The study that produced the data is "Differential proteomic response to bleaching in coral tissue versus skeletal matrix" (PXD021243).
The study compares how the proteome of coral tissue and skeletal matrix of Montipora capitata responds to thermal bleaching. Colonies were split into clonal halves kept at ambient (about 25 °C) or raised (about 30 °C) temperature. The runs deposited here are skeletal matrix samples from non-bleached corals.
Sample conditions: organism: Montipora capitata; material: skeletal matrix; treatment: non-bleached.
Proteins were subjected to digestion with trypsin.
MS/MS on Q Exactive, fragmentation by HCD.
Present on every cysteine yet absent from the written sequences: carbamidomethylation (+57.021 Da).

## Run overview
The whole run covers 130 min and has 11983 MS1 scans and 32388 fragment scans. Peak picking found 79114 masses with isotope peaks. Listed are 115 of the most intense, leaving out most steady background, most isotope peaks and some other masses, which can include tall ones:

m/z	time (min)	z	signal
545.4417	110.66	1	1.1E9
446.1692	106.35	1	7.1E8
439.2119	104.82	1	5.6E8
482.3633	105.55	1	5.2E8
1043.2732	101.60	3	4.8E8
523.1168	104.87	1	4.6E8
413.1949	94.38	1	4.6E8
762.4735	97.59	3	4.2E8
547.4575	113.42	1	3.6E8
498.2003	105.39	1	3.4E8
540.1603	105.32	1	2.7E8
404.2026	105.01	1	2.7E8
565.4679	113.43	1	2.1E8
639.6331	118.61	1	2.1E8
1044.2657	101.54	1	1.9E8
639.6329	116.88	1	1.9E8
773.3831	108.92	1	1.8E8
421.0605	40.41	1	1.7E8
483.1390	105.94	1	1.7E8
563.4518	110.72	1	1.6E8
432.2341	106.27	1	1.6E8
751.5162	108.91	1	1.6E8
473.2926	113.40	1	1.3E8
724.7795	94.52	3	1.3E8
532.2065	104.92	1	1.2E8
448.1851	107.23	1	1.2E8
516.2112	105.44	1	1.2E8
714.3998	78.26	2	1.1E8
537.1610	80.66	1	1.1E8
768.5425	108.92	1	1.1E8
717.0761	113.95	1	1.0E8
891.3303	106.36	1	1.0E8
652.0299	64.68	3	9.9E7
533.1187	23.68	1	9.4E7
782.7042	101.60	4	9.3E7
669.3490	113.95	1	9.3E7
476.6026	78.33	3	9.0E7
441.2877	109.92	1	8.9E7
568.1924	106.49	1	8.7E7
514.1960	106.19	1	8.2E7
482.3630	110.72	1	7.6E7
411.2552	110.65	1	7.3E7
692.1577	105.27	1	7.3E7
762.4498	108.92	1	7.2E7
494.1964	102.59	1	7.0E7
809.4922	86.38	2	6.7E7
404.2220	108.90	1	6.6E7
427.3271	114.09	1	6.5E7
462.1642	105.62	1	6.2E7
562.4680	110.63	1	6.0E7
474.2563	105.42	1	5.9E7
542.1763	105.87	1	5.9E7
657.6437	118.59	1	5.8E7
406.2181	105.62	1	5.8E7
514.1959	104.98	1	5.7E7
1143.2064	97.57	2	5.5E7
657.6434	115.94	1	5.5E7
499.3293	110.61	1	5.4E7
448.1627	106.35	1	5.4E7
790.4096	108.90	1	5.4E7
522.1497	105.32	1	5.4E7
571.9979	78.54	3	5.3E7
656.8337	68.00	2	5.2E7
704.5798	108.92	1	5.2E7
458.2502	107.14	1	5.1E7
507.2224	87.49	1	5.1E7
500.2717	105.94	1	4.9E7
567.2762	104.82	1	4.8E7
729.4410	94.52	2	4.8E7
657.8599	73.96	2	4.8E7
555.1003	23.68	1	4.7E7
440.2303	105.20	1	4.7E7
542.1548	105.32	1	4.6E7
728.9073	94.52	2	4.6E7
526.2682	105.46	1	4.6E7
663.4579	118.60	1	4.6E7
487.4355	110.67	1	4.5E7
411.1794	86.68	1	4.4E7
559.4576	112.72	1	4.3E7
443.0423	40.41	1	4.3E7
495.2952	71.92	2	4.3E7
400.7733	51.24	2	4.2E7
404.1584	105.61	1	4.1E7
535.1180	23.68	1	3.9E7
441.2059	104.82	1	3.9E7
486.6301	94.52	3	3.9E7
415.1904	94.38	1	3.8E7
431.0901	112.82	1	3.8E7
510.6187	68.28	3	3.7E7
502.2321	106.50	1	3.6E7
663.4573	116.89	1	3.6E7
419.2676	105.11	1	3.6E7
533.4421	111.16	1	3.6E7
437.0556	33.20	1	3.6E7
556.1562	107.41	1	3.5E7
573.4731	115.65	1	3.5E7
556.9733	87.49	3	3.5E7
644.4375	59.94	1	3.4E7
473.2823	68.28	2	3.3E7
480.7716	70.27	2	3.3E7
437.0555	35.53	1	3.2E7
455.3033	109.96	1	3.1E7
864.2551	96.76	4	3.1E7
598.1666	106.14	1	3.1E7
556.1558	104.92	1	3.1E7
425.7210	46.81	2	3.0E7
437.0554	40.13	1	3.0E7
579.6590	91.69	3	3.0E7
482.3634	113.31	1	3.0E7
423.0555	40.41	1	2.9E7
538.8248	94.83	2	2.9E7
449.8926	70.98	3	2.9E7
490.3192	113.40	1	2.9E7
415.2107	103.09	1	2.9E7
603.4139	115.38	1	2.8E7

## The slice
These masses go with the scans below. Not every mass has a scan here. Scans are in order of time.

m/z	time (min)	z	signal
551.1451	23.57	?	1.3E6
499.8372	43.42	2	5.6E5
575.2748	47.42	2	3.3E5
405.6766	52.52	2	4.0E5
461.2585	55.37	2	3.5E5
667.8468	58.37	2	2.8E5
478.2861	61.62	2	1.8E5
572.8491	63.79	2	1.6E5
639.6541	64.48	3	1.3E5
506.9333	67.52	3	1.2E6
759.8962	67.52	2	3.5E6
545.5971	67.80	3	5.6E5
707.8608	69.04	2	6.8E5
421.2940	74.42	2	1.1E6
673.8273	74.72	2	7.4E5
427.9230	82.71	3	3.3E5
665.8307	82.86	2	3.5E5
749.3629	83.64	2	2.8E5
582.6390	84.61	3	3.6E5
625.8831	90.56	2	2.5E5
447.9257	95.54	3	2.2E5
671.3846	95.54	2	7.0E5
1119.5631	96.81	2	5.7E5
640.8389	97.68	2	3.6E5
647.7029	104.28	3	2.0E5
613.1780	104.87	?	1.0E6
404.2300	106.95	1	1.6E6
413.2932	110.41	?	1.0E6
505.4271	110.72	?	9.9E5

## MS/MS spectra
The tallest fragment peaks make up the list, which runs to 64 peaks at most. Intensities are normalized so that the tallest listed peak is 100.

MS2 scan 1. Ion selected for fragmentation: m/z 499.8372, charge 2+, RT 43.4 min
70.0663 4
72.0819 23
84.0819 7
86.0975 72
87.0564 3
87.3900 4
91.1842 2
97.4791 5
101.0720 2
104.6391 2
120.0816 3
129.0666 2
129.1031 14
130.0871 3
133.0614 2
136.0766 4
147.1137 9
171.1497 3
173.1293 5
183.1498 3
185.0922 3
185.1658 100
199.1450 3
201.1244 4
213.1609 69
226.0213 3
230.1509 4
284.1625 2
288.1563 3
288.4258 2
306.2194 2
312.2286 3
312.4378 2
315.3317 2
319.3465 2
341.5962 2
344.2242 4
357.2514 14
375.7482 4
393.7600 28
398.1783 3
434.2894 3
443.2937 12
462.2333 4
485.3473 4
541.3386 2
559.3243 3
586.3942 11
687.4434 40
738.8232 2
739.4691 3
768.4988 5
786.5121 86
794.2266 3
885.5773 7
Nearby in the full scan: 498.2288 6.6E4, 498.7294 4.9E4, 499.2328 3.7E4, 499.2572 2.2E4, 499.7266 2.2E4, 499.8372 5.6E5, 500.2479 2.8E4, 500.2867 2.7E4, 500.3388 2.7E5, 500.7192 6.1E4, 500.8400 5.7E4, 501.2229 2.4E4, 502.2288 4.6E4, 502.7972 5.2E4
Proposed sequence: IVVTTKPLK
P(correct): 0.99
Fragment matches: [(70.0663, "imm(P)"), (72.0819, "imm(V)"), (84.0819, "imm(K-NH3)"), (86.0975, "imm(L/I)"), (129.1031, "y1-H2O"), (130.0871, "y1-NH3"), (147.1137, "y1"), (171.1497, "int(VV-CO)"), (173.1293, "int(VT-CO)"), (185.1658, "a2"), (199.1450, "int(VV)"), (201.1244, "int(VT)"), (213.1609, "b2"), (230.1509, "int(TK)"), (312.2286, "b3"), (344.2242, "y6++"), (357.2514, "y3"), (393.7600, "y7++"), (434.2894, "y8-H2O++"), (443.2937, "y8++"), (485.3473, "y4"), (586.3942, "y5"), (687.4434, "y6"), (739.4691, "b7"), (768.4988, "y7-H2O"), (786.5121, "y7"), (885.5773, "y8")]

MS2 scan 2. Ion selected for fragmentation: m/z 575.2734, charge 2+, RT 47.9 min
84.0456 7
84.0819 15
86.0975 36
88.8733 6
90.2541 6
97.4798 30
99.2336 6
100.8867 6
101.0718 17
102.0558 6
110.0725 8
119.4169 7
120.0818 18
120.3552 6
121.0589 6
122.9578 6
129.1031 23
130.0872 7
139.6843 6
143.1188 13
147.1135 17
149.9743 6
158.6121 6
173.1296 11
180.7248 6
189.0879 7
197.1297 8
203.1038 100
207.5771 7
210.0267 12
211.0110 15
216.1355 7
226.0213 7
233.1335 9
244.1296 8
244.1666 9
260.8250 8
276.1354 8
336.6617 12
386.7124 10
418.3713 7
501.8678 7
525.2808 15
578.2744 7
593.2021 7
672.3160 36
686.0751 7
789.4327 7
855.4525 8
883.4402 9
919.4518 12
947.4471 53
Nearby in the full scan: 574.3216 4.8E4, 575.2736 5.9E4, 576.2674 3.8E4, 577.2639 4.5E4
Proposed sequence: none found

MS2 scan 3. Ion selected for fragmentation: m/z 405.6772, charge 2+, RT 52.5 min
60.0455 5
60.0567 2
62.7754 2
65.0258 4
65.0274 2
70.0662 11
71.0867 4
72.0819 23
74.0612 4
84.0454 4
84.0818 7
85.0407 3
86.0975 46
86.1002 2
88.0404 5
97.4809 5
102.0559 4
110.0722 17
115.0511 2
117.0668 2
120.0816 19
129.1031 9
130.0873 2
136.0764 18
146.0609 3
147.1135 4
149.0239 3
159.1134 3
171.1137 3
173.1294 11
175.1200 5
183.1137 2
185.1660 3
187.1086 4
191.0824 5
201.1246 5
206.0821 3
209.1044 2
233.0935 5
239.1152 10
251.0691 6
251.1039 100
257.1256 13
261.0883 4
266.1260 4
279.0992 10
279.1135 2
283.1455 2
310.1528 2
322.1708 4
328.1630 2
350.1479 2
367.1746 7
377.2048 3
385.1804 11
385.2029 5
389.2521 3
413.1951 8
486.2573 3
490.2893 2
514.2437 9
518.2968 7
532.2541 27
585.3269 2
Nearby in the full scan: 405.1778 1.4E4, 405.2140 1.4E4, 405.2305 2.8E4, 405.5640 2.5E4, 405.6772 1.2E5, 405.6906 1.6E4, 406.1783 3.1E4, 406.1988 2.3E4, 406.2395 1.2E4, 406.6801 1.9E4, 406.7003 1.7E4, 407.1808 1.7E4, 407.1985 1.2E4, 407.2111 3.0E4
Proposed sequence: DYFGAHT
P(correct): 0.95
Fragment matches: [(74.0612, "imm(T)"), (88.0404, "a1"), (102.0559, "y1-H2O"), (110.0722, "imm(H)"), (120.0816, "imm(F)"), (136.0764, "imm(Y)"), (209.1044, "int(AH)"), (239.1152, "y2-H2O"), (251.1039, "a2"), (257.1256, "y2"), (261.0883, "b2-H2O"), (266.1260, "int(GAH)"), (279.0992, "b2"), (310.1528, "y3-H2O"), (328.1630, "y3"), (367.1746, "y4-H2O"), (385.1804, "y4"), (413.1951, "int(FGAH)"), (514.2437, "y5-H2O"), (532.2541, "y5")]

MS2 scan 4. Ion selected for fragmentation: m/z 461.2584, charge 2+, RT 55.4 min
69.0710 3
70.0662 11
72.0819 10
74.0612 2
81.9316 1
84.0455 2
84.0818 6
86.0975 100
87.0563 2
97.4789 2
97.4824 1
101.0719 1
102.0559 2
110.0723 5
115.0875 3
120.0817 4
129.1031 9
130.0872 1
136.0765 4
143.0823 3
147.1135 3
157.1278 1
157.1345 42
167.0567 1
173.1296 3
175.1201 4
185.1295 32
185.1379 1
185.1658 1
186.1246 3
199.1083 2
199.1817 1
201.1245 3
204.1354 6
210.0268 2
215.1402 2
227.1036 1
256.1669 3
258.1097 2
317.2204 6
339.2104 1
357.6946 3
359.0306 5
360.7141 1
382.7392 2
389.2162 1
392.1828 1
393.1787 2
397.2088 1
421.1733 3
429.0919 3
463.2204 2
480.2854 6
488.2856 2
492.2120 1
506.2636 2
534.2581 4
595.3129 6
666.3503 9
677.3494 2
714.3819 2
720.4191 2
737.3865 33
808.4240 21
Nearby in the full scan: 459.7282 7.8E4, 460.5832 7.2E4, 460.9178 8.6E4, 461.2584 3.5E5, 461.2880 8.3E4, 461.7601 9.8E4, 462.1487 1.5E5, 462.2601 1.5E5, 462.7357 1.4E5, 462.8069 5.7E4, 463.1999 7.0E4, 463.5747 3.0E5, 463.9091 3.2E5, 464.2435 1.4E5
Proposed sequence: IAAADYIGK
P(correct): 0.99
Fragment matches: [(84.0818, "imm(K-NH3)"), (86.0975, "imm(L/I)"), (115.0875, "int(AA-CO)"), (129.1031, "y1-H2O"), (130.0872, "y1-NH3"), (136.0765, "imm(Y)"), (143.0823, "int(AA)"), (147.1135, "y1"), (157.1345, "a2"), (185.1295, "b2"), (186.1246, "y2-H2O"), (204.1354, "y2"), (256.1669, "b3"), (258.1097, "int(AAD)"), (317.2204, "y3"), (392.1828, "int(DYI)"), (421.1733, "int(AADY)"), (463.2204, "int(ADYI)"), (480.2854, "y4"), (595.3129, "y5"), (666.3503, "y6"), (737.3865, "y7"), (808.4240, "y8")]

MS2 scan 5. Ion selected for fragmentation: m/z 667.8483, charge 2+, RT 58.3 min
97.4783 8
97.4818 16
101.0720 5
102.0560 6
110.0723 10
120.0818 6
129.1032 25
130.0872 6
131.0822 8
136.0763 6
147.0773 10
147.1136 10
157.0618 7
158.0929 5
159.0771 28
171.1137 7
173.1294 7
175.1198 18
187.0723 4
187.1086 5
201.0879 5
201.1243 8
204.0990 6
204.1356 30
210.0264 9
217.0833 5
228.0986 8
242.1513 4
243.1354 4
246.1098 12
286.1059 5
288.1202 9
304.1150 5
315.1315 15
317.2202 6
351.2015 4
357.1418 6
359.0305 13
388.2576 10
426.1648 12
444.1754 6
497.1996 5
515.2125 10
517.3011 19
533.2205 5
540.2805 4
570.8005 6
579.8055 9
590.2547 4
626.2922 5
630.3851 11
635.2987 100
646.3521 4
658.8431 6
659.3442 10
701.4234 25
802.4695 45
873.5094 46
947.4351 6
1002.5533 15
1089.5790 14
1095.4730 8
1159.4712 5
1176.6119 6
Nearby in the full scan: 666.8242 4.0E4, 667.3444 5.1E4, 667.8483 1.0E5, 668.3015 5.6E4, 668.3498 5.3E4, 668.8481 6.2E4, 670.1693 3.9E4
Proposed sequence: TGSSEATAIEAIGK
P(correct): 0.99
Fragment matches: [(102.0560, "imm(E)"), (129.1032, "y1-H2O"), (130.0872, "y1-NH3"), (131.0822, "a2"), (147.1136, "y1"), (159.0771, "b2"), (171.1137, "int(IG)"), (187.1086, "y2-NH3"), (201.0879, "int(EA)"), (204.1356, "y2"), (217.0833, "int(SE)"), (228.0986, "b3-H2O"), (242.1513, "int(AIG)"), (243.1354, "int(IE)"), (246.1098, "b3"), (286.1059, "int(SSE-H2O)"), (288.1202, "int(SEA)"), (304.1150, "int(SSE)"), (315.1315, "b4-H2O"), (317.2202, "y3"), (388.2576, "y4"), (444.1754, "b5-H2O"), (515.2125, "b6-H2O"), (517.3011, "y5"), (533.2205, "b6"), (579.8055, "y12-H2O++"), (630.3851, "y6"), (658.8431, "p-H2O++"), (659.3442, "p-H2O++ isotope"), (701.4234, "y7"), (802.4695, "y8"), (873.5094, "y9"), (947.4351, "b10"), (1002.5533, "y10"), (1089.5790, "y11"), (1176.6119, "y12")]

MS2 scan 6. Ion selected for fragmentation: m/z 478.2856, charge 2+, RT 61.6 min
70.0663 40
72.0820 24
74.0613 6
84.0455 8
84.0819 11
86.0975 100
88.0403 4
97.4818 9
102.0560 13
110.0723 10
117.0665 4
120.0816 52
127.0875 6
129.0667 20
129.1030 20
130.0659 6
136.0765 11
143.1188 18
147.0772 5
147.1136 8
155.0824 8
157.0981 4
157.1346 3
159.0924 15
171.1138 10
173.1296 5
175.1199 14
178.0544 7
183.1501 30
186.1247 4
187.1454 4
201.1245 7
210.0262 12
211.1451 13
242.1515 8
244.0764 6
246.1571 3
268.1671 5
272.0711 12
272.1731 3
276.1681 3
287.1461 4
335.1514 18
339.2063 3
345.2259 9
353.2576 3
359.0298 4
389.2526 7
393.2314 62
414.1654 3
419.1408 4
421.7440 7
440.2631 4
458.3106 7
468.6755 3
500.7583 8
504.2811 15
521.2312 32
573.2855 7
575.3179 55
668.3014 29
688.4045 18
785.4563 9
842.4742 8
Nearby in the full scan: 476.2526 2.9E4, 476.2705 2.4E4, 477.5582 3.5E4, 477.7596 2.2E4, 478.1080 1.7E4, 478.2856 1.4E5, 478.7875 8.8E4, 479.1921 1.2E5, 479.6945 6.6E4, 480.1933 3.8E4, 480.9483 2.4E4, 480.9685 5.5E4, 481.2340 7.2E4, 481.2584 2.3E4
Proposed sequence: LGPIADITR
P(correct): 0.99
Fragment matches: [(70.0663, "imm(P)"), (74.0613, "imm(T)"), (86.0975, "imm(L/I)"), (88.0403, "imm(D)"), (127.0875, "int(GP-CO)"), (143.1188, "a2"), (155.0824, "int(GP)"), (171.1138, "b2"), (175.1199, "y1"), (183.1501, "int(PI-CO)"), (211.1451, "int(PI)"), (268.1671, "b3"), (276.1681, "y2"), (339.2063, "int(GPIA)"), (389.2526, "y3"), (393.2314, "y7++"), (421.7440, "y8++"), (504.2811, "y4"), (575.3179, "y5"), (688.4045, "y6"), (785.4563, "y7"), (842.4742, "y8")]

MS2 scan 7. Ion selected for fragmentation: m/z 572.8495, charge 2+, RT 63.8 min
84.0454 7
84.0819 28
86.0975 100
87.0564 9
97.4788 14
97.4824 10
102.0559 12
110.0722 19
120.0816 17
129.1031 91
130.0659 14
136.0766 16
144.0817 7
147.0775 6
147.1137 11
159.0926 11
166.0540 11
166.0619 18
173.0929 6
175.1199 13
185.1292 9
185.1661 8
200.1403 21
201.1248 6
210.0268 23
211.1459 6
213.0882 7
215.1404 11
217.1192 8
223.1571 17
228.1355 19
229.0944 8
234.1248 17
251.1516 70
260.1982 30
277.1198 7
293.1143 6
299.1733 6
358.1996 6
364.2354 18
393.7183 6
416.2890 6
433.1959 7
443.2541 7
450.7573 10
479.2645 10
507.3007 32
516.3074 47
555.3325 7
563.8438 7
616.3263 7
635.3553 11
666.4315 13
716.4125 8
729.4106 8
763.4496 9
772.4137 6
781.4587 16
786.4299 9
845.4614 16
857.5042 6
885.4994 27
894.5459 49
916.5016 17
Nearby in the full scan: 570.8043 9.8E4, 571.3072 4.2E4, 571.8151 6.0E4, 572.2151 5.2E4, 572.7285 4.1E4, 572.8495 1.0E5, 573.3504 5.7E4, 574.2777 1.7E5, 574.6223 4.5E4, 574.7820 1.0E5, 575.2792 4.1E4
Proposed sequence: LHLDHLGVKI
P(correct): 0.99
Fragment matches: [(84.0819, "imm(K-NH3)"), (86.0975, "imm(L/I)"), (110.0722, "imm(H)"), (223.1571, "a2"), (251.1516, "b2"), (260.1982, "y2"), (364.2354, "b3"), (393.7183, "b7++"), (416.2890, "y4"), (443.2541, "b8++"), (479.2645, "b4"), (507.3007, "b9++"), (516.3074, "y9++"), (563.8438, "p-H2O++"), (616.3263, "b5"), (666.4315, "y6"), (729.4106, "b6"), (763.4496, "y7-H2O"), (781.4587, "y7"), (786.4299, "b7"), (857.5042, "a8"), (885.4994, "b8"), (894.5459, "y8")]

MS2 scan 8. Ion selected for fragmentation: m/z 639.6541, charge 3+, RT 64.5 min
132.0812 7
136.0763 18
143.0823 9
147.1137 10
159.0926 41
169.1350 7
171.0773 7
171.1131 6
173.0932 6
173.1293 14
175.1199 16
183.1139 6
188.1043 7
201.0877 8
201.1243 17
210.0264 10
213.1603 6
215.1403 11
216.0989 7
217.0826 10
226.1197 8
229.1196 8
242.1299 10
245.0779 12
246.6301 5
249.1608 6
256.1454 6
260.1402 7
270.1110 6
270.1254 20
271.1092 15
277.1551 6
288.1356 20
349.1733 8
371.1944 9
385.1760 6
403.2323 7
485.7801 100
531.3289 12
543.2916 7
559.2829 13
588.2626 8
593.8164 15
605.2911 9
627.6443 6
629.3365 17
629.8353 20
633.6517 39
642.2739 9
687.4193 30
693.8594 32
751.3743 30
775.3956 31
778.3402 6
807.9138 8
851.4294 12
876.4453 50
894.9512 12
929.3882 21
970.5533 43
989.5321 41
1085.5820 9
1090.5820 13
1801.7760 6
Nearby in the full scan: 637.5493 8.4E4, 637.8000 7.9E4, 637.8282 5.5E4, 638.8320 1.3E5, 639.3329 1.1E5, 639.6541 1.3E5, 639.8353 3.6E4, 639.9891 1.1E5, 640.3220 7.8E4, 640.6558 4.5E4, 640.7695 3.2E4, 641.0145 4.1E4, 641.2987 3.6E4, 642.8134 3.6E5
Proposed sequence: QSSLDEATDPWGVKVER
P(correct): 0.99
Fragment matches: [(159.0926, "imm(W)"), (173.0932, "int(AT)"), (173.1293, "int(SL-CO)"), (175.1199, "y1"), (183.1139, "int(SL-H2O)"), (188.1043, "a2"), (201.0877, "int(EA)"), (201.1243, "int(SL)"), (216.0989, "b2"), (217.0826, "int(TD)"), (229.1196, "int(LD)"), (245.0779, "int(DE)"), (385.1760, "int(ATDP)"), (403.2323, "y3"), (485.7801, "y8++"), (531.3289, "y4"), (543.2916, "y9++"), (593.8164, "y10++"), (629.3365, "y11++"), (629.8353, "y11++ isotope"), (633.6517, "p-H2O+++"), (642.2739, "b6-H2O"), (687.4193, "y6"), (693.8594, "y12++"), (751.3743, "y13++"), (807.9138, "y14++"), (851.4294, "y15++"), (894.9512, "y16++"), (929.3882, "b9-H2O"), (970.5533, "y8"), (1085.5820, "y9")]

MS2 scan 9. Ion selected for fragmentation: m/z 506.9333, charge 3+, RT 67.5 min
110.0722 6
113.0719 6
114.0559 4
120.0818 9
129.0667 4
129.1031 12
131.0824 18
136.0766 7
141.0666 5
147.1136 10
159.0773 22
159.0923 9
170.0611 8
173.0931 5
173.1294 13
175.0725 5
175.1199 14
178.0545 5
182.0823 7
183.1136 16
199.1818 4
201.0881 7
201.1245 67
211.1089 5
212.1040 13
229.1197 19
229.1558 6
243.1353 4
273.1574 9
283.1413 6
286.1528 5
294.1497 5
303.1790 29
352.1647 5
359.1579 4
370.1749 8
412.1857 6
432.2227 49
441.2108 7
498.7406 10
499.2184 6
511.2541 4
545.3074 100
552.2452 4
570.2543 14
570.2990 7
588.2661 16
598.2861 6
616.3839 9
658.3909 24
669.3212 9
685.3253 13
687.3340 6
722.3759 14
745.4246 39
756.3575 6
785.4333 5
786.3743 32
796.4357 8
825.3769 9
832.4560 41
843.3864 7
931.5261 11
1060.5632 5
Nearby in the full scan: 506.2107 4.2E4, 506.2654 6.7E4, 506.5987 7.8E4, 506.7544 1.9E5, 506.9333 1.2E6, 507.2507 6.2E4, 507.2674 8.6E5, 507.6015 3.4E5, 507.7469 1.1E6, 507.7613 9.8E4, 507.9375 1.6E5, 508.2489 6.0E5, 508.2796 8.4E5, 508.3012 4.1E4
Proposed sequence: ASAGTAEVSSILEQR
P(correct): 0.99
Fragment matches: [(129.0667, "int(AG)"), (131.0824, "a2"), (141.0666, "b2-H2O"), (159.0773, "b2"), (173.0931, "int(TA)"), (173.1294, "int(SI-CO)"), (175.0725, "int(SS)"), (175.1199, "y1"), (183.1136, "int(SI-H2O)"), (201.0881, "int(AE)"), (201.1245, "int(SI)"), (211.1089, "int(EV-H2O)"), (212.1040, "b3-H2O"), (229.1197, "int(EV)"), (243.1353, "int(LE)"), (273.1574, "y4++"), (286.1528, "y2-NH3"), (303.1790, "y2"), (359.1579, "int(GTAE)"), (370.1749, "b5-H2O"), (432.2227, "y3"), (441.2108, "b6-H2O"), (545.3074, "y4"), (570.2543, "b7-H2O"), (588.2661, "b7"), (658.3909, "y5"), (669.3212, "b8-H2O"), (687.3340, "b8"), (745.4246, "y6"), (756.3575, "b9-H2O"), (832.4560, "y7"), (843.3864, "b10-H2O"), (931.5261, "y8"), (1060.5632, "y9")]

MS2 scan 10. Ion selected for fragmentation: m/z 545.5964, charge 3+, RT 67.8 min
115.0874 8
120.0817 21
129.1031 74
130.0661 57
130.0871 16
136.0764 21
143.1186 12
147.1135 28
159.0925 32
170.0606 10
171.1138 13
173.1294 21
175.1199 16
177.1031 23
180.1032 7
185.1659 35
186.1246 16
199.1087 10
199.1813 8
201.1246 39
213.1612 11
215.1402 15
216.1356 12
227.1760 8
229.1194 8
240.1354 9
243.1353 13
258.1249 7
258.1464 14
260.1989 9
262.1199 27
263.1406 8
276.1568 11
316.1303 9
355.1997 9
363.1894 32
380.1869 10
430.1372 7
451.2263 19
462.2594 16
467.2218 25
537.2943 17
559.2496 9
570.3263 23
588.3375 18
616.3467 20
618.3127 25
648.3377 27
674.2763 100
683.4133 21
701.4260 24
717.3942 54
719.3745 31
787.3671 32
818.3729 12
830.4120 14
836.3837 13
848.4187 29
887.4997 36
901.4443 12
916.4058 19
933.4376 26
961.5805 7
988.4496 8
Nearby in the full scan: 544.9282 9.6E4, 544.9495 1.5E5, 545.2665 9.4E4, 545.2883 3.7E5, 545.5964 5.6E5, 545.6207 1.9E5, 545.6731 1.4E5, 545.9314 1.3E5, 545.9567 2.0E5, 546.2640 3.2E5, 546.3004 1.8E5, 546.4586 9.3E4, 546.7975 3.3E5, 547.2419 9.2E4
Proposed sequence: SRDAEDIEAWVSEK
P(correct): 0.99
Fragment matches: [(129.1031, "y1-H2O"), (130.0871, "y1-NH3"), (147.1135, "y1"), (159.0925, "imm(W)"), (258.1464, "y2-H2O"), (276.1568, "y2"), (363.1894, "y3"), (462.2594, "y4"), (559.2496, "b5"), (648.3377, "y5"), (674.2763, "b6"), (719.3745, "y6"), (787.3671, "b7"), (830.4120, "y7-H2O"), (848.4187, "y7"), (916.4058, "b8")]

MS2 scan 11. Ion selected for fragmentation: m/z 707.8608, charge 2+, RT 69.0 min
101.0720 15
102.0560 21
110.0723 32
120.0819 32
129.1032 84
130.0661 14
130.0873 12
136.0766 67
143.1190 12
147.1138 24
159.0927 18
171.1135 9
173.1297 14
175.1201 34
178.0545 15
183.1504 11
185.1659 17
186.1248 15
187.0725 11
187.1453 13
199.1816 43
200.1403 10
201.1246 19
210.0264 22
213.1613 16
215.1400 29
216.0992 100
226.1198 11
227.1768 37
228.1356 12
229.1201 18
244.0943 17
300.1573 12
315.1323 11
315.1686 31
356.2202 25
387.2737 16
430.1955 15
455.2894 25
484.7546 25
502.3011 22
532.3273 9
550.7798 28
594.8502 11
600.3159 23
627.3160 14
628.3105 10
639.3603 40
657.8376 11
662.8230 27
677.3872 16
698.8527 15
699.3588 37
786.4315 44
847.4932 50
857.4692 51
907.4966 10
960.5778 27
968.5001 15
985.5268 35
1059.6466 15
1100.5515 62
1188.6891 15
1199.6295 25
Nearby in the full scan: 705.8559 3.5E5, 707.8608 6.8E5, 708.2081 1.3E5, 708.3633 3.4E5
Proposed sequence: TNVDQAFHDLVR
P(correct): 0.99
Fragment matches: [(101.0720, "imm(Q)"), (110.0723, "imm(H)"), (120.0819, "imm(F)"), (175.1201, "y1"), (185.1659, "int(LV-CO)"), (201.1246, "int(DL-CO)"), (213.1613, "int(LV)"), (216.0992, "b2"), (229.1201, "int(DL)"), (244.0943, "int(DQ)"), (315.1323, "int(DQA)"), (315.1686, "b3"), (387.2737, "y3"), (430.1955, "b4"), (484.7546, "y8-NH3++"), (502.3011, "y4"), (550.7798, "y9++"), (600.3159, "y10++"), (639.3603, "y5"), (698.8527, "p-H2O++"), (786.4315, "y6"), (857.4692, "y7"), (968.5001, "y8-NH3"), (985.5268, "y8"), (1100.5515, "y9"), (1199.6295, "y10")]

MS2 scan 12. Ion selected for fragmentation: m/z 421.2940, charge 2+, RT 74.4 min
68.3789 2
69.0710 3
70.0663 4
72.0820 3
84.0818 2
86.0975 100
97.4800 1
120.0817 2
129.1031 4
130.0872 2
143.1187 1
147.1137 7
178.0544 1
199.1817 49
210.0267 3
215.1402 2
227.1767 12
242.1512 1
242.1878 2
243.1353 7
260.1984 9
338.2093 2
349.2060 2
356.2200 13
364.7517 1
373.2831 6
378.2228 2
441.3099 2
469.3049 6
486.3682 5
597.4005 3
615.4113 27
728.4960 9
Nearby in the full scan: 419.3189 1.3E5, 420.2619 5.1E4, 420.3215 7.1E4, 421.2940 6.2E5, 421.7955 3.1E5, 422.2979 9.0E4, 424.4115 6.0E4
Proposed sequence: unidentified

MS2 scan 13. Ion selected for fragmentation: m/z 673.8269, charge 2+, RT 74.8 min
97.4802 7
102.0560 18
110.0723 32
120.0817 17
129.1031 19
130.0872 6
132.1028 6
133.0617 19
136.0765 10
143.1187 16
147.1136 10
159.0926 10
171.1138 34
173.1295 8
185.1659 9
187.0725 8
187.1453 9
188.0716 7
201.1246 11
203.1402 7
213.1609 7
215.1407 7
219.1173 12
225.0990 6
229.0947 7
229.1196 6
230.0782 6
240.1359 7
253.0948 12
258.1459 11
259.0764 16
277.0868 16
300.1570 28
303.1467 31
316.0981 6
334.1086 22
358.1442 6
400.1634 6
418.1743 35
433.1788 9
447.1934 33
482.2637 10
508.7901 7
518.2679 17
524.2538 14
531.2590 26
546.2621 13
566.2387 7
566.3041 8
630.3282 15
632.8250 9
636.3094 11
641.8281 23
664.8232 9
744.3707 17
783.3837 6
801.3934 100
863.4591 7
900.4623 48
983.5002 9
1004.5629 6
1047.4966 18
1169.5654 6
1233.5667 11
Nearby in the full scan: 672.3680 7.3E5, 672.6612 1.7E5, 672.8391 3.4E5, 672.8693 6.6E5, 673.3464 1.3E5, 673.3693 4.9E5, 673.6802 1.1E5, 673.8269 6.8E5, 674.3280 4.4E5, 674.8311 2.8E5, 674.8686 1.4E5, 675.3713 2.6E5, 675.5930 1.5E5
Proposed sequence: LGEM(ox)VGNVIDHF
P(correct): 0.99
Fragment matches: [(102.0560, "imm(E)"), (110.0723, "imm(H)"), (120.0817, "imm(F)"), (143.1187, "a2"), (171.1138, "b2"), (185.1659, "int(VI-CO)"), (187.0725, "int(GE)"), (201.1246, "int(ID-CO)"), (213.1609, "int(VI)"), (225.0990, "int(DH-CO)"), (229.1196, "int(ID)"), (253.0948, "int(DH)"), (259.0764, "int(EM(ox)-H2O)"), (277.0868, "int(EM(ox))"), (300.1570, "b3"), (303.1467, "y2"), (316.0981, "int(GEM(ox)-H2O)"), (334.1086, "int(GEM(ox))"), (400.1634, "y3-H2O"), (418.1743, "y3"), (433.1788, "int(GEM(ox)V)"), (447.1934, "b4"), (482.2637, "b5-CH4SO"), (518.2679, "a5"), (524.2538, "y9++"), (531.2590, "y4"), (546.2621, "b5"), (630.3282, "y5"), (641.8281, "p-CH4SO++"), (664.8232, "p-H2O++"), (744.3707, "y6"), (783.3837, "y7-H2O"), (801.3934, "y7"), (900.4623, "y8"), (983.5002, "y9-CH4SO"), (1047.4966, "y9"), (1169.5654, "y11-CH4SO"), (1233.5667, "y11")]

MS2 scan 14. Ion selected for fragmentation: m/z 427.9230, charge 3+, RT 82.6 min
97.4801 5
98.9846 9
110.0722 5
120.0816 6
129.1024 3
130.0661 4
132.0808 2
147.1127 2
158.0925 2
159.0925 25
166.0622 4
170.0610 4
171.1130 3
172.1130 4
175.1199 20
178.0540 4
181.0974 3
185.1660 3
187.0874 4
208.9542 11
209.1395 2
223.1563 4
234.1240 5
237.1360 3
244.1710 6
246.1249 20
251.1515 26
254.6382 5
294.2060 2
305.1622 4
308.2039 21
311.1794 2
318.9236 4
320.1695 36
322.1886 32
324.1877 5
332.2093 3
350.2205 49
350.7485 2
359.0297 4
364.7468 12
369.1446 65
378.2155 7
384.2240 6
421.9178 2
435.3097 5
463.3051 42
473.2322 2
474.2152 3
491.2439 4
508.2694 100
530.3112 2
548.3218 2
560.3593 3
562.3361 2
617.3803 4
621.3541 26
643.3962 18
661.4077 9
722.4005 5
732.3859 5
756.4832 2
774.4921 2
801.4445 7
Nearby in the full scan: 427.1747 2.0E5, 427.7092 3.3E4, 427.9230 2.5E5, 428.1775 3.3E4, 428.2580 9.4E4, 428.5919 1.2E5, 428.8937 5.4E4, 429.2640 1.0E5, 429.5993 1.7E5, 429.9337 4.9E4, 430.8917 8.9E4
Proposed sequence: LHVLPTLWFR
P(correct): 0.98
Fragment matches: [(110.0722, "imm(H)"), (120.0816, "imm(F)"), (158.0925, "y1-NH3"), (159.0925, "imm(W)"), (175.1199, "y1"), (209.1395, "int(HV-CO)"), (223.1563, "a2"), (237.1360, "int(HV)"), (246.1249, "y3-NH3++"), (251.1515, "b2"), (254.6382, "y3++"), (305.1622, "y2-NH3"), (311.1794, "y4++"), (322.1886, "y2"), (332.2093, "b3-H2O"), (350.2205, "b3"), (421.9178, "p-H2O+++"), (435.3097, "a4"), (463.3051, "b4"), (491.2439, "y3-NH3"), (508.2694, "y3"), (560.3593, "b5"), (621.3541, "y4"), (643.3962, "b6-H2O"), (661.4077, "b6"), (722.4005, "y5"), (756.4832, "b7-H2O"), (774.4921, "b7"), (801.4445, "y6-H2O")]

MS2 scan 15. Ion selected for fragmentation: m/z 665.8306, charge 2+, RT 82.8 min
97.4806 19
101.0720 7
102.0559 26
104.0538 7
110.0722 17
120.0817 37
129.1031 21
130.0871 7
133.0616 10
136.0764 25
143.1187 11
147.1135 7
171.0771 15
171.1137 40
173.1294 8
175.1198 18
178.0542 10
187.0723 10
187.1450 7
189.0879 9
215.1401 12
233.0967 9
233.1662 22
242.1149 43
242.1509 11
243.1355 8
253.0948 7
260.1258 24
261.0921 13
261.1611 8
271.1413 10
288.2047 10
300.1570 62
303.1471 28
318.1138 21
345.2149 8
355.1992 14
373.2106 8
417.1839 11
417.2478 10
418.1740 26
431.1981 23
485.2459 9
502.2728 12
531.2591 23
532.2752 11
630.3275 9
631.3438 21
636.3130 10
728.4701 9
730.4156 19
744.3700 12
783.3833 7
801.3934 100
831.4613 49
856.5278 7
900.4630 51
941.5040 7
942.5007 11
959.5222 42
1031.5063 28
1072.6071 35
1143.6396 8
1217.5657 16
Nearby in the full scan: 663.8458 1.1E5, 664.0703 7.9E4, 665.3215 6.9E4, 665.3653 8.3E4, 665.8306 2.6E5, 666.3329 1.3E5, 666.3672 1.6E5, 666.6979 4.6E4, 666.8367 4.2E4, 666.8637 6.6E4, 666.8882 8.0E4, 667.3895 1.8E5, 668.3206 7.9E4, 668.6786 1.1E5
Relative to scan 13, the neutral mass is about 15.99 Da lighter. Shared peaks include that scan's b3, y2, y3, y4, y5, y6, y7 and y8. Moved by the same mass: that scan's b4 to 431.1981, y9 to 1031.5063, y11 to 1217.5657.
Proposed sequence: LGEMVGNVIDHF
P(correct): 0.99
Fragment matches: [(102.0559, "imm(E)"), (104.0538, "imm(M)"), (110.0722, "imm(H)"), (120.0817, "imm(F)"), (143.1187, "a2"), (171.1137, "b2"), (187.0723, "int(GE)"), (233.0967, "int(EM-CO)"), (253.0948, "int(DH)"), (261.0921, "int(EM)"), (271.1413, "int(VGN)"), (300.1570, "b3"), (303.1471, "y2"), (318.1138, "int(GEM)"), (417.1839, "int(GEMV)"), (418.1740, "y3"), (431.1981, "b4"), (531.2591, "y4"), (630.3275, "y5"), (744.3700, "y6"), (801.3934, "y7"), (900.4630, "y8"), (1031.5063, "y9"), (1217.5657, "y11")]

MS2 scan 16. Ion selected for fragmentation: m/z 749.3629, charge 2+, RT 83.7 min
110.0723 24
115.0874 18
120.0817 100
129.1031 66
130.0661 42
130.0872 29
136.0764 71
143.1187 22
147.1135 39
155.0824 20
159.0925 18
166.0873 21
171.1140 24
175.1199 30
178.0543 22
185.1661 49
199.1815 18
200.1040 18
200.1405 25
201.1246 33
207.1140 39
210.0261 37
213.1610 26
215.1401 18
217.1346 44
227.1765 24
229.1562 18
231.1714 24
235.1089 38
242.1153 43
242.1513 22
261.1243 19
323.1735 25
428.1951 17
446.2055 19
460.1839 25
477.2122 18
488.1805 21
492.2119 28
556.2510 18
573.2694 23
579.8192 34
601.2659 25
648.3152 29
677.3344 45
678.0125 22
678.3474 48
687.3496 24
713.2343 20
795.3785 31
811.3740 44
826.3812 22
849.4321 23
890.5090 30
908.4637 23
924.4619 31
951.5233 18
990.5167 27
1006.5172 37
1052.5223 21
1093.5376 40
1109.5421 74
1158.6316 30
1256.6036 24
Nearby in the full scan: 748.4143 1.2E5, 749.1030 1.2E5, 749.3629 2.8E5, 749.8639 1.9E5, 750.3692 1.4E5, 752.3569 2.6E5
Proposed sequence: SGPFGQLFRPDNY
P(correct): 0.99
Fragment matches: [(120.0817, "imm(F)"), (136.0764, "imm(Y)"), (242.1153, "b3"), (428.1951, "b5-H2O"), (446.2055, "b5"), (556.2510, "b6-H2O"), (677.3344, "y11++"), (687.3496, "b7"), (811.3740, "y6"), (924.4619, "y7"), (990.5167, "b9"), (1052.5223, "y8"), (1109.5421, "y9"), (1256.6036, "y10")]

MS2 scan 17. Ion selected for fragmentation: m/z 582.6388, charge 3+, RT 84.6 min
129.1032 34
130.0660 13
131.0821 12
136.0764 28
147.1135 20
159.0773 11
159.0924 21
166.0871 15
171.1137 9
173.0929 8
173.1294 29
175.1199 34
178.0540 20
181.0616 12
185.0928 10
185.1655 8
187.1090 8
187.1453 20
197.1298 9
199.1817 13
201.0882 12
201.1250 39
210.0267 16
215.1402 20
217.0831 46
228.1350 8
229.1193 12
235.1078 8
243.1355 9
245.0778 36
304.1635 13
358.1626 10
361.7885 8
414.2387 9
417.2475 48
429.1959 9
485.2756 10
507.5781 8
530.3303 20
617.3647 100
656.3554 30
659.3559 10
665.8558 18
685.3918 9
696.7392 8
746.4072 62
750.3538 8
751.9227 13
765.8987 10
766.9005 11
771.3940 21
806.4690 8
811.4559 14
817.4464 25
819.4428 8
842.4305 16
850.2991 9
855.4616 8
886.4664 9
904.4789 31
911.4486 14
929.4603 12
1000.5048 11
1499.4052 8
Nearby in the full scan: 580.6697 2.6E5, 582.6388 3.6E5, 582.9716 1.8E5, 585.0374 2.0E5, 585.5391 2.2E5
Proposed sequence: DELAKDVASAESLLER
P(correct): 0.99
Fragment matches: [(131.0821, "int(AS-CO)"), (159.0773, "int(AS)"), (171.1137, "int(VA)"), (173.0929, "int(AE-CO)"), (173.1294, "int(SL-CO)"), (175.1199, "y1"), (201.0882, "int(AE)"), (201.1250, "int(SL)"), (215.1402, "int(EL-CO)"), (217.0831, "a2"), (243.1355, "int(EL)"), (245.0778, "b2"), (304.1635, "y2"), (358.1626, "b3"), (414.2387, "int(AKDV)"), (417.2475, "y3"), (429.1959, "b4"), (530.3303, "y4"), (617.3647, "y5"), (659.3559, "y12++"), (746.4072, "y6"), (771.3940, "b7"), (817.4464, "y7"), (842.4305, "b8"), (886.4664, "y8-H2O"), (904.4789, "y8"), (911.4486, "b9-H2O"), (929.4603, "b9"), (1000.5048, "b10")]

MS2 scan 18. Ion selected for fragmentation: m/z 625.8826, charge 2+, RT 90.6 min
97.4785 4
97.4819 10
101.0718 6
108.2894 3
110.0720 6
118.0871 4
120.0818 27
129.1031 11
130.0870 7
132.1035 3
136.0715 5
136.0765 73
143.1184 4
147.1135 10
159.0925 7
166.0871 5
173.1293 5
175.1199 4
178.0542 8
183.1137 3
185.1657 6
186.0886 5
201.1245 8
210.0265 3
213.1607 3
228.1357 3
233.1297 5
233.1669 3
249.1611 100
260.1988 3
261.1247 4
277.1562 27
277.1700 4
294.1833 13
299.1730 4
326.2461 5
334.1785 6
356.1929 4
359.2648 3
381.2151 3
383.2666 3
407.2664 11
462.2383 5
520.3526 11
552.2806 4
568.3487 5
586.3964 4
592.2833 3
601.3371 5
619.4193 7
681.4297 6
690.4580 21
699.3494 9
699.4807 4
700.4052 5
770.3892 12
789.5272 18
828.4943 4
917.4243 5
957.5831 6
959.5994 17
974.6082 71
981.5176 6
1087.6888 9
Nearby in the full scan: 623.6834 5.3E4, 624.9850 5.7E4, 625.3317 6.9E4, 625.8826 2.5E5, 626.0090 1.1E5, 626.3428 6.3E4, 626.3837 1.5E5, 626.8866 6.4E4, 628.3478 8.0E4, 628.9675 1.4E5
Proposed sequence: YLGQVAVLLFK
P(correct): 0.99
Fragment matches: [(101.0718, "imm(Q)"), (120.0818, "imm(F)"), (129.1031, "y1-H2O"), (130.0870, "y1-NH3"), (136.0765, "imm(Y)"), (147.1135, "y1"), (185.1657, "int(VL-CO)"), (186.0886, "int(GQ)"), (213.1607, "int(VL)"), (228.1357, "int(QV)"), (249.1611, "a2"), (277.1562, "b2"), (294.1833, "y2"), (299.1730, "int(LGQ)"), (326.2461, "int(VLL)"), (334.1785, "b3"), (356.1929, "int(GQVA)"), (383.2666, "int(VAVL)"), (407.2664, "y3"), (462.2383, "b4"), (520.3526, "y4"), (619.4193, "y5"), (690.4580, "y6"), (789.5272, "y7"), (957.5831, "b9"), (974.6082, "y9"), (1087.6888, "y10")]

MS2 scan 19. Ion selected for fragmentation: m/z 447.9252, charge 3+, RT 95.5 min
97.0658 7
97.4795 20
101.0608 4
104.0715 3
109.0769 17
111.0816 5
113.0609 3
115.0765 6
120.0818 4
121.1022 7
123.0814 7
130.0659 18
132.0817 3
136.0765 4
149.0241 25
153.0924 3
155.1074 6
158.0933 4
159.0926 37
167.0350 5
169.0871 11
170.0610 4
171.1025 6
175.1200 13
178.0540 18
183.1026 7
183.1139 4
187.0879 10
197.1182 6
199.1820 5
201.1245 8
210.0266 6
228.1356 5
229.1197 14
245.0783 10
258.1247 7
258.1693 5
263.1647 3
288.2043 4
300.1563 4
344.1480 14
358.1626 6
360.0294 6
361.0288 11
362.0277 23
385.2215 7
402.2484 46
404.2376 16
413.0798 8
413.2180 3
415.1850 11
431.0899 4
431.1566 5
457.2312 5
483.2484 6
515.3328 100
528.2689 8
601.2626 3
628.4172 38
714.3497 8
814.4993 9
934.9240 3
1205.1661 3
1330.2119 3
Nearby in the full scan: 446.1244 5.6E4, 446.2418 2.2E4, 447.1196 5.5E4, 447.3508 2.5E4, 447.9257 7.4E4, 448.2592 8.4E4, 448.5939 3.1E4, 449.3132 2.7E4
Proposed sequence: LDEVAWLLNLR
P(correct): 0.99
Fragment matches: [(158.0933, "y1-NH3"), (159.0926, "imm(W)"), (175.1200, "y1"), (201.1245, "a2"), (228.1356, "int(LN)"), (229.1197, "b2"), (245.0783, "int(DE)"), (258.1247, "int(AW)"), (258.1693, "y4++"), (288.2043, "y2"), (300.1563, "int(EVA)"), (344.1480, "int(DEV)"), (358.1626, "b3"), (385.2215, "y3-NH3"), (402.2484, "y3"), (415.1850, "int(DEVA)"), (457.2312, "b4"), (515.3328, "y4"), (528.2689, "b5"), (628.4172, "y5"), (714.3497, "b6"), (814.4993, "y6")]

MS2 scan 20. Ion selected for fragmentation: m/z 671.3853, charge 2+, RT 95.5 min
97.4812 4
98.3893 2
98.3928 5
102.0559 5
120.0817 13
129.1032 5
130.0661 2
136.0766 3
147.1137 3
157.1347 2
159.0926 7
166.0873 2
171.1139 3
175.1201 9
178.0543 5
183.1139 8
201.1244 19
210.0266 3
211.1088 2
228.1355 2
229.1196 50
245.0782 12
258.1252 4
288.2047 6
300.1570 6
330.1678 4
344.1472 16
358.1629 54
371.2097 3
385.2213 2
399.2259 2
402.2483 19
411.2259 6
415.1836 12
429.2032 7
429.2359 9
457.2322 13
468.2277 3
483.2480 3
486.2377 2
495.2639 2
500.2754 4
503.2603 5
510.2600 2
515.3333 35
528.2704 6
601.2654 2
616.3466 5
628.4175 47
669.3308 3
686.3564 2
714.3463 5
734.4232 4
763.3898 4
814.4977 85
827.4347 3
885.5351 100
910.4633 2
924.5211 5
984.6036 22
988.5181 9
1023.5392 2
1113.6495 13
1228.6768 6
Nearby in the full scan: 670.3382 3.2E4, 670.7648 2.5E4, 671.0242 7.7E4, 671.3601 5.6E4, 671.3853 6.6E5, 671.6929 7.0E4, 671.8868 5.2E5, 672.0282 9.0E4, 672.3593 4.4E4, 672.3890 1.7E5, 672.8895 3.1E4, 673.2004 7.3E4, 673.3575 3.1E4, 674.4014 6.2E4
Same neutral mass as scan 19, at another charge and at about the same time. The peaks in common include scan 19's b5, b6, y1, y2, y3, y4, y5 and y6.
Proposed sequence: LDEVAWLLNLR
P(correct): 0.99
Fragment matches: [(102.0559, "imm(E)"), (159.0926, "imm(W)"), (171.1139, "int(VA)"), (175.1201, "y1"), (201.1244, "a2"), (211.1088, "b2-H2O"), (228.1355, "int(LN)"), (229.1196, "b2"), (245.0782, "int(DE)"), (258.1252, "int(AW)"), (288.2047, "y2"), (300.1570, "int(EVA)"), (330.1678, "a3"), (344.1472, "int(DEV)"), (358.1629, "b3"), (371.2097, "int(AWL)"), (385.2213, "y3-NH3"), (402.2483, "y3"), (415.1836, "int(DEVA)"), (429.2359, "a4"), (457.2322, "b4"), (486.2377, "int(EVAW)"), (500.2754, "a5"), (510.2600, "b5-H2O"), (515.3333, "y4"), (528.2704, "b5"), (628.4175, "y5"), (686.3564, "a6"), (714.3463, "b6"), (814.4977, "y6"), (827.4347, "b7"), (885.5351, "y7"), (984.6036, "y8"), (1113.6495, "y9"), (1228.6768, "y10")]

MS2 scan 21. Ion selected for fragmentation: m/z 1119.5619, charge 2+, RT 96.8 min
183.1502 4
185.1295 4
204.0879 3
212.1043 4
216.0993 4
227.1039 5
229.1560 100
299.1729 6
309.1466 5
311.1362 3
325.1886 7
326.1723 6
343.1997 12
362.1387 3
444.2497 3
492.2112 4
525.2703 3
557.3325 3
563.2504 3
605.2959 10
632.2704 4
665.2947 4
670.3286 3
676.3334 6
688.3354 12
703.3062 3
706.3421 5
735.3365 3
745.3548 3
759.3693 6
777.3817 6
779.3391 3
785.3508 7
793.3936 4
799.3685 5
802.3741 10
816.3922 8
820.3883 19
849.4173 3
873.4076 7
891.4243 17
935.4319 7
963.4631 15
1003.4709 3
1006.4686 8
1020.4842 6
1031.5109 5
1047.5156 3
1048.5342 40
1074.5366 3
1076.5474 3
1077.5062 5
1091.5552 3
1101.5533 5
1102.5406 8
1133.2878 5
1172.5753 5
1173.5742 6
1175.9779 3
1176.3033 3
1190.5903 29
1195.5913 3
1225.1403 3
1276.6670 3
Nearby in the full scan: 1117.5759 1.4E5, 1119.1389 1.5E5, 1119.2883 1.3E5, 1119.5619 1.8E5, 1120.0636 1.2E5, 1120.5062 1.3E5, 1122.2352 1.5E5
Proposed sequence: AINPESGFFGVAPGSSYLTNPI
P(correct): 0.99
Fragment matches: [(185.1295, "b2"), (212.1043, "int(NP)"), (216.0993, "int(TN)"), (227.1039, "int(PE)"), (229.1560, "y2"), (299.1729, "b3"), (325.1886, "y3-H2O"), (326.1723, "y3-NH3"), (343.1997, "y3"), (444.2497, "y4"), (492.2112, "int(PGSSY)"), (525.2703, "b5"), (557.3325, "y5"), (605.2959, "int(PGSSYL)"), (665.2947, "int(PESGFF)"), (799.3685, "b8-NH3"), (816.3922, "b8"), (963.4631, "b9"), (1020.4842, "b10"), (1031.5109, "y10-NH3"), (1048.5342, "y10"), (1172.5753, "b12-H2O"), (1173.5742, "b12-NH3"), (1190.5903, "b12")]

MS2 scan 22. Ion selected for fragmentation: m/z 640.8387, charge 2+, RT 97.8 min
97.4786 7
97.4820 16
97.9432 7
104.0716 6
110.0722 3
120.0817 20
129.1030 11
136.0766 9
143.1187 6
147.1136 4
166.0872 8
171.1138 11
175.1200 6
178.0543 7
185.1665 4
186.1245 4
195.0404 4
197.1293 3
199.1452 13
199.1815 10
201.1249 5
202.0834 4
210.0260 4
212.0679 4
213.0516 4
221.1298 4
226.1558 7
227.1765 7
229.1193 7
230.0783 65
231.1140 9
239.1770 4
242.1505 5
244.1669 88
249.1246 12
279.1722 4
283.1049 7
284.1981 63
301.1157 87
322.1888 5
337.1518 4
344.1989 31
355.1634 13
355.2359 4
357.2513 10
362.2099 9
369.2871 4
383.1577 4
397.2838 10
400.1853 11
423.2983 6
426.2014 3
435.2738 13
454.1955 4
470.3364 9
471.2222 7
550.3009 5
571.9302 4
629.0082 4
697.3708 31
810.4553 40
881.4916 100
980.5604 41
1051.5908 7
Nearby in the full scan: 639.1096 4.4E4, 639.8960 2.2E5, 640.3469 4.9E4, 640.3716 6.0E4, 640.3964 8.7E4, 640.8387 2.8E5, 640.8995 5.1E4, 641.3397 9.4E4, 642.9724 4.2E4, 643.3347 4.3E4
Proposed sequence: DNAVAIFDLFR
P(correct): 0.99
Fragment matches: [(120.0817, "imm(F)"), (143.1187, "int(AV-CO)"), (171.1138, "int(AV)"), (175.1200, "y1"), (201.1249, "int(DL-CO)"), (202.0834, "a2"), (212.0679, "b2-H2O"), (213.0516, "b2-NH3"), (229.1193, "int(DL)"), (230.0783, "b2"), (242.1505, "int(AVA)"), (283.1049, "b3-H2O"), (284.1981, "int(VAI)"), (301.1157, "b3"), (322.1888, "y2"), (355.2359, "int(AVAI)"), (383.1577, "b4-NH3"), (400.1853, "b4"), (435.2738, "y3"), (454.1955, "b5-NH3"), (471.2222, "b5"), (550.3009, "y4"), (697.3708, "y5"), (810.4553, "y6"), (881.4916, "y7"), (980.5604, "y8"), (1051.5908, "y9")]

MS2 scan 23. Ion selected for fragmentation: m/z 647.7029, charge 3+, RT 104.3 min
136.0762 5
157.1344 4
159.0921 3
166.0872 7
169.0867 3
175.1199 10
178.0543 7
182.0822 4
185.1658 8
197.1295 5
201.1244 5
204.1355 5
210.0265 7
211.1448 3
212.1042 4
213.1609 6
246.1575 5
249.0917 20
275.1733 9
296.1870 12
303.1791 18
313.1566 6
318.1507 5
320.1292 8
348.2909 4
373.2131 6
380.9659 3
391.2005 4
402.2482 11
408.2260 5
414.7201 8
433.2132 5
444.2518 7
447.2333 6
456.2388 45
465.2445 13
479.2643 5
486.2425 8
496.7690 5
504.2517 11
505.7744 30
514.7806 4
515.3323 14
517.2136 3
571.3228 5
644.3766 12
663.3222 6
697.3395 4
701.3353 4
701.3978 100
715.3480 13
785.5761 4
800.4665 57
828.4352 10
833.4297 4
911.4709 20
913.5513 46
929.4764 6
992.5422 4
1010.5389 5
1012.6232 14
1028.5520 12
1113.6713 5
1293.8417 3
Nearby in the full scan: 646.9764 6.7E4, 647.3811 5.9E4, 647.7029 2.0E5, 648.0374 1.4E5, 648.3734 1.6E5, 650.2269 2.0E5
Proposed sequence: M(ox)TAIAPNLTVLVGELVGAR
P(correct): 0.99
Fragment matches: [(175.1199, "y1"), (185.1658, "int(VL-CO)"), (201.1244, "int(TV)"), (212.1042, "int(PN)"), (213.1609, "int(VL)"), (246.1575, "y2"), (249.0917, "b2"), (303.1791, "y3"), (320.1292, "b3"), (402.2482, "y4"), (433.2132, "b4"), (486.2425, "b5-H2O"), (504.2517, "b5"), (515.3323, "y5"), (644.3766, "y6"), (697.3395, "b7-H2O"), (701.3978, "y7"), (715.3480, "b7"), (800.4665, "y8"), (828.4352, "b8"), (911.4709, "b9-H2O"), (913.5513, "y9"), (929.4764, "b9"), (1010.5389, "b10-H2O"), (1012.6232, "y10"), (1028.5520, "b10"), (1113.6713, "y11")]

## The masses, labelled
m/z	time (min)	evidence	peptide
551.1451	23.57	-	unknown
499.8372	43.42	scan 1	IVVTTKPLK
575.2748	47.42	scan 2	unknown
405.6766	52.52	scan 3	DYFGAHT
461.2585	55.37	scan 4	IAAADYIGK
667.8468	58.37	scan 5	TGSSEATAIEAIGK
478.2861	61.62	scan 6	LGPIADITR
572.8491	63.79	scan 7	LHLDHLGVKI
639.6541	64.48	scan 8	QSSLDEATDPWGVKVER
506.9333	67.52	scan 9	ASAGTAEVSSILEQR
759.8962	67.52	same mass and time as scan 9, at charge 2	ASAGTAEVSSILEQR
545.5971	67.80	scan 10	SRDAEDIEAWVSEK
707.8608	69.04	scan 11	TNVDQAFHDLVR
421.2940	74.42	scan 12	unknown
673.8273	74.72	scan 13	LGEM(ox)VGNVIDHF
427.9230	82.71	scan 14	LHVLPTLWFR
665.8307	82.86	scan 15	LGEMVGNVIDHF
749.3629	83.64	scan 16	SGPFGQLFRPDNY
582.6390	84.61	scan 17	DELAKDVASAESLLER
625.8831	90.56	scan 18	YLGQVAVLLFK
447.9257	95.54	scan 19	LDEVAWLLNLR
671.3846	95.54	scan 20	LDEVAWLLNLR
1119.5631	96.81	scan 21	AINPESGFFGVAPGSSYLTNPI
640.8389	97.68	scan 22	DNAVAIFDLFR
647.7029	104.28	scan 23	M(ox)TAIAPNLTVLVGELVGAR
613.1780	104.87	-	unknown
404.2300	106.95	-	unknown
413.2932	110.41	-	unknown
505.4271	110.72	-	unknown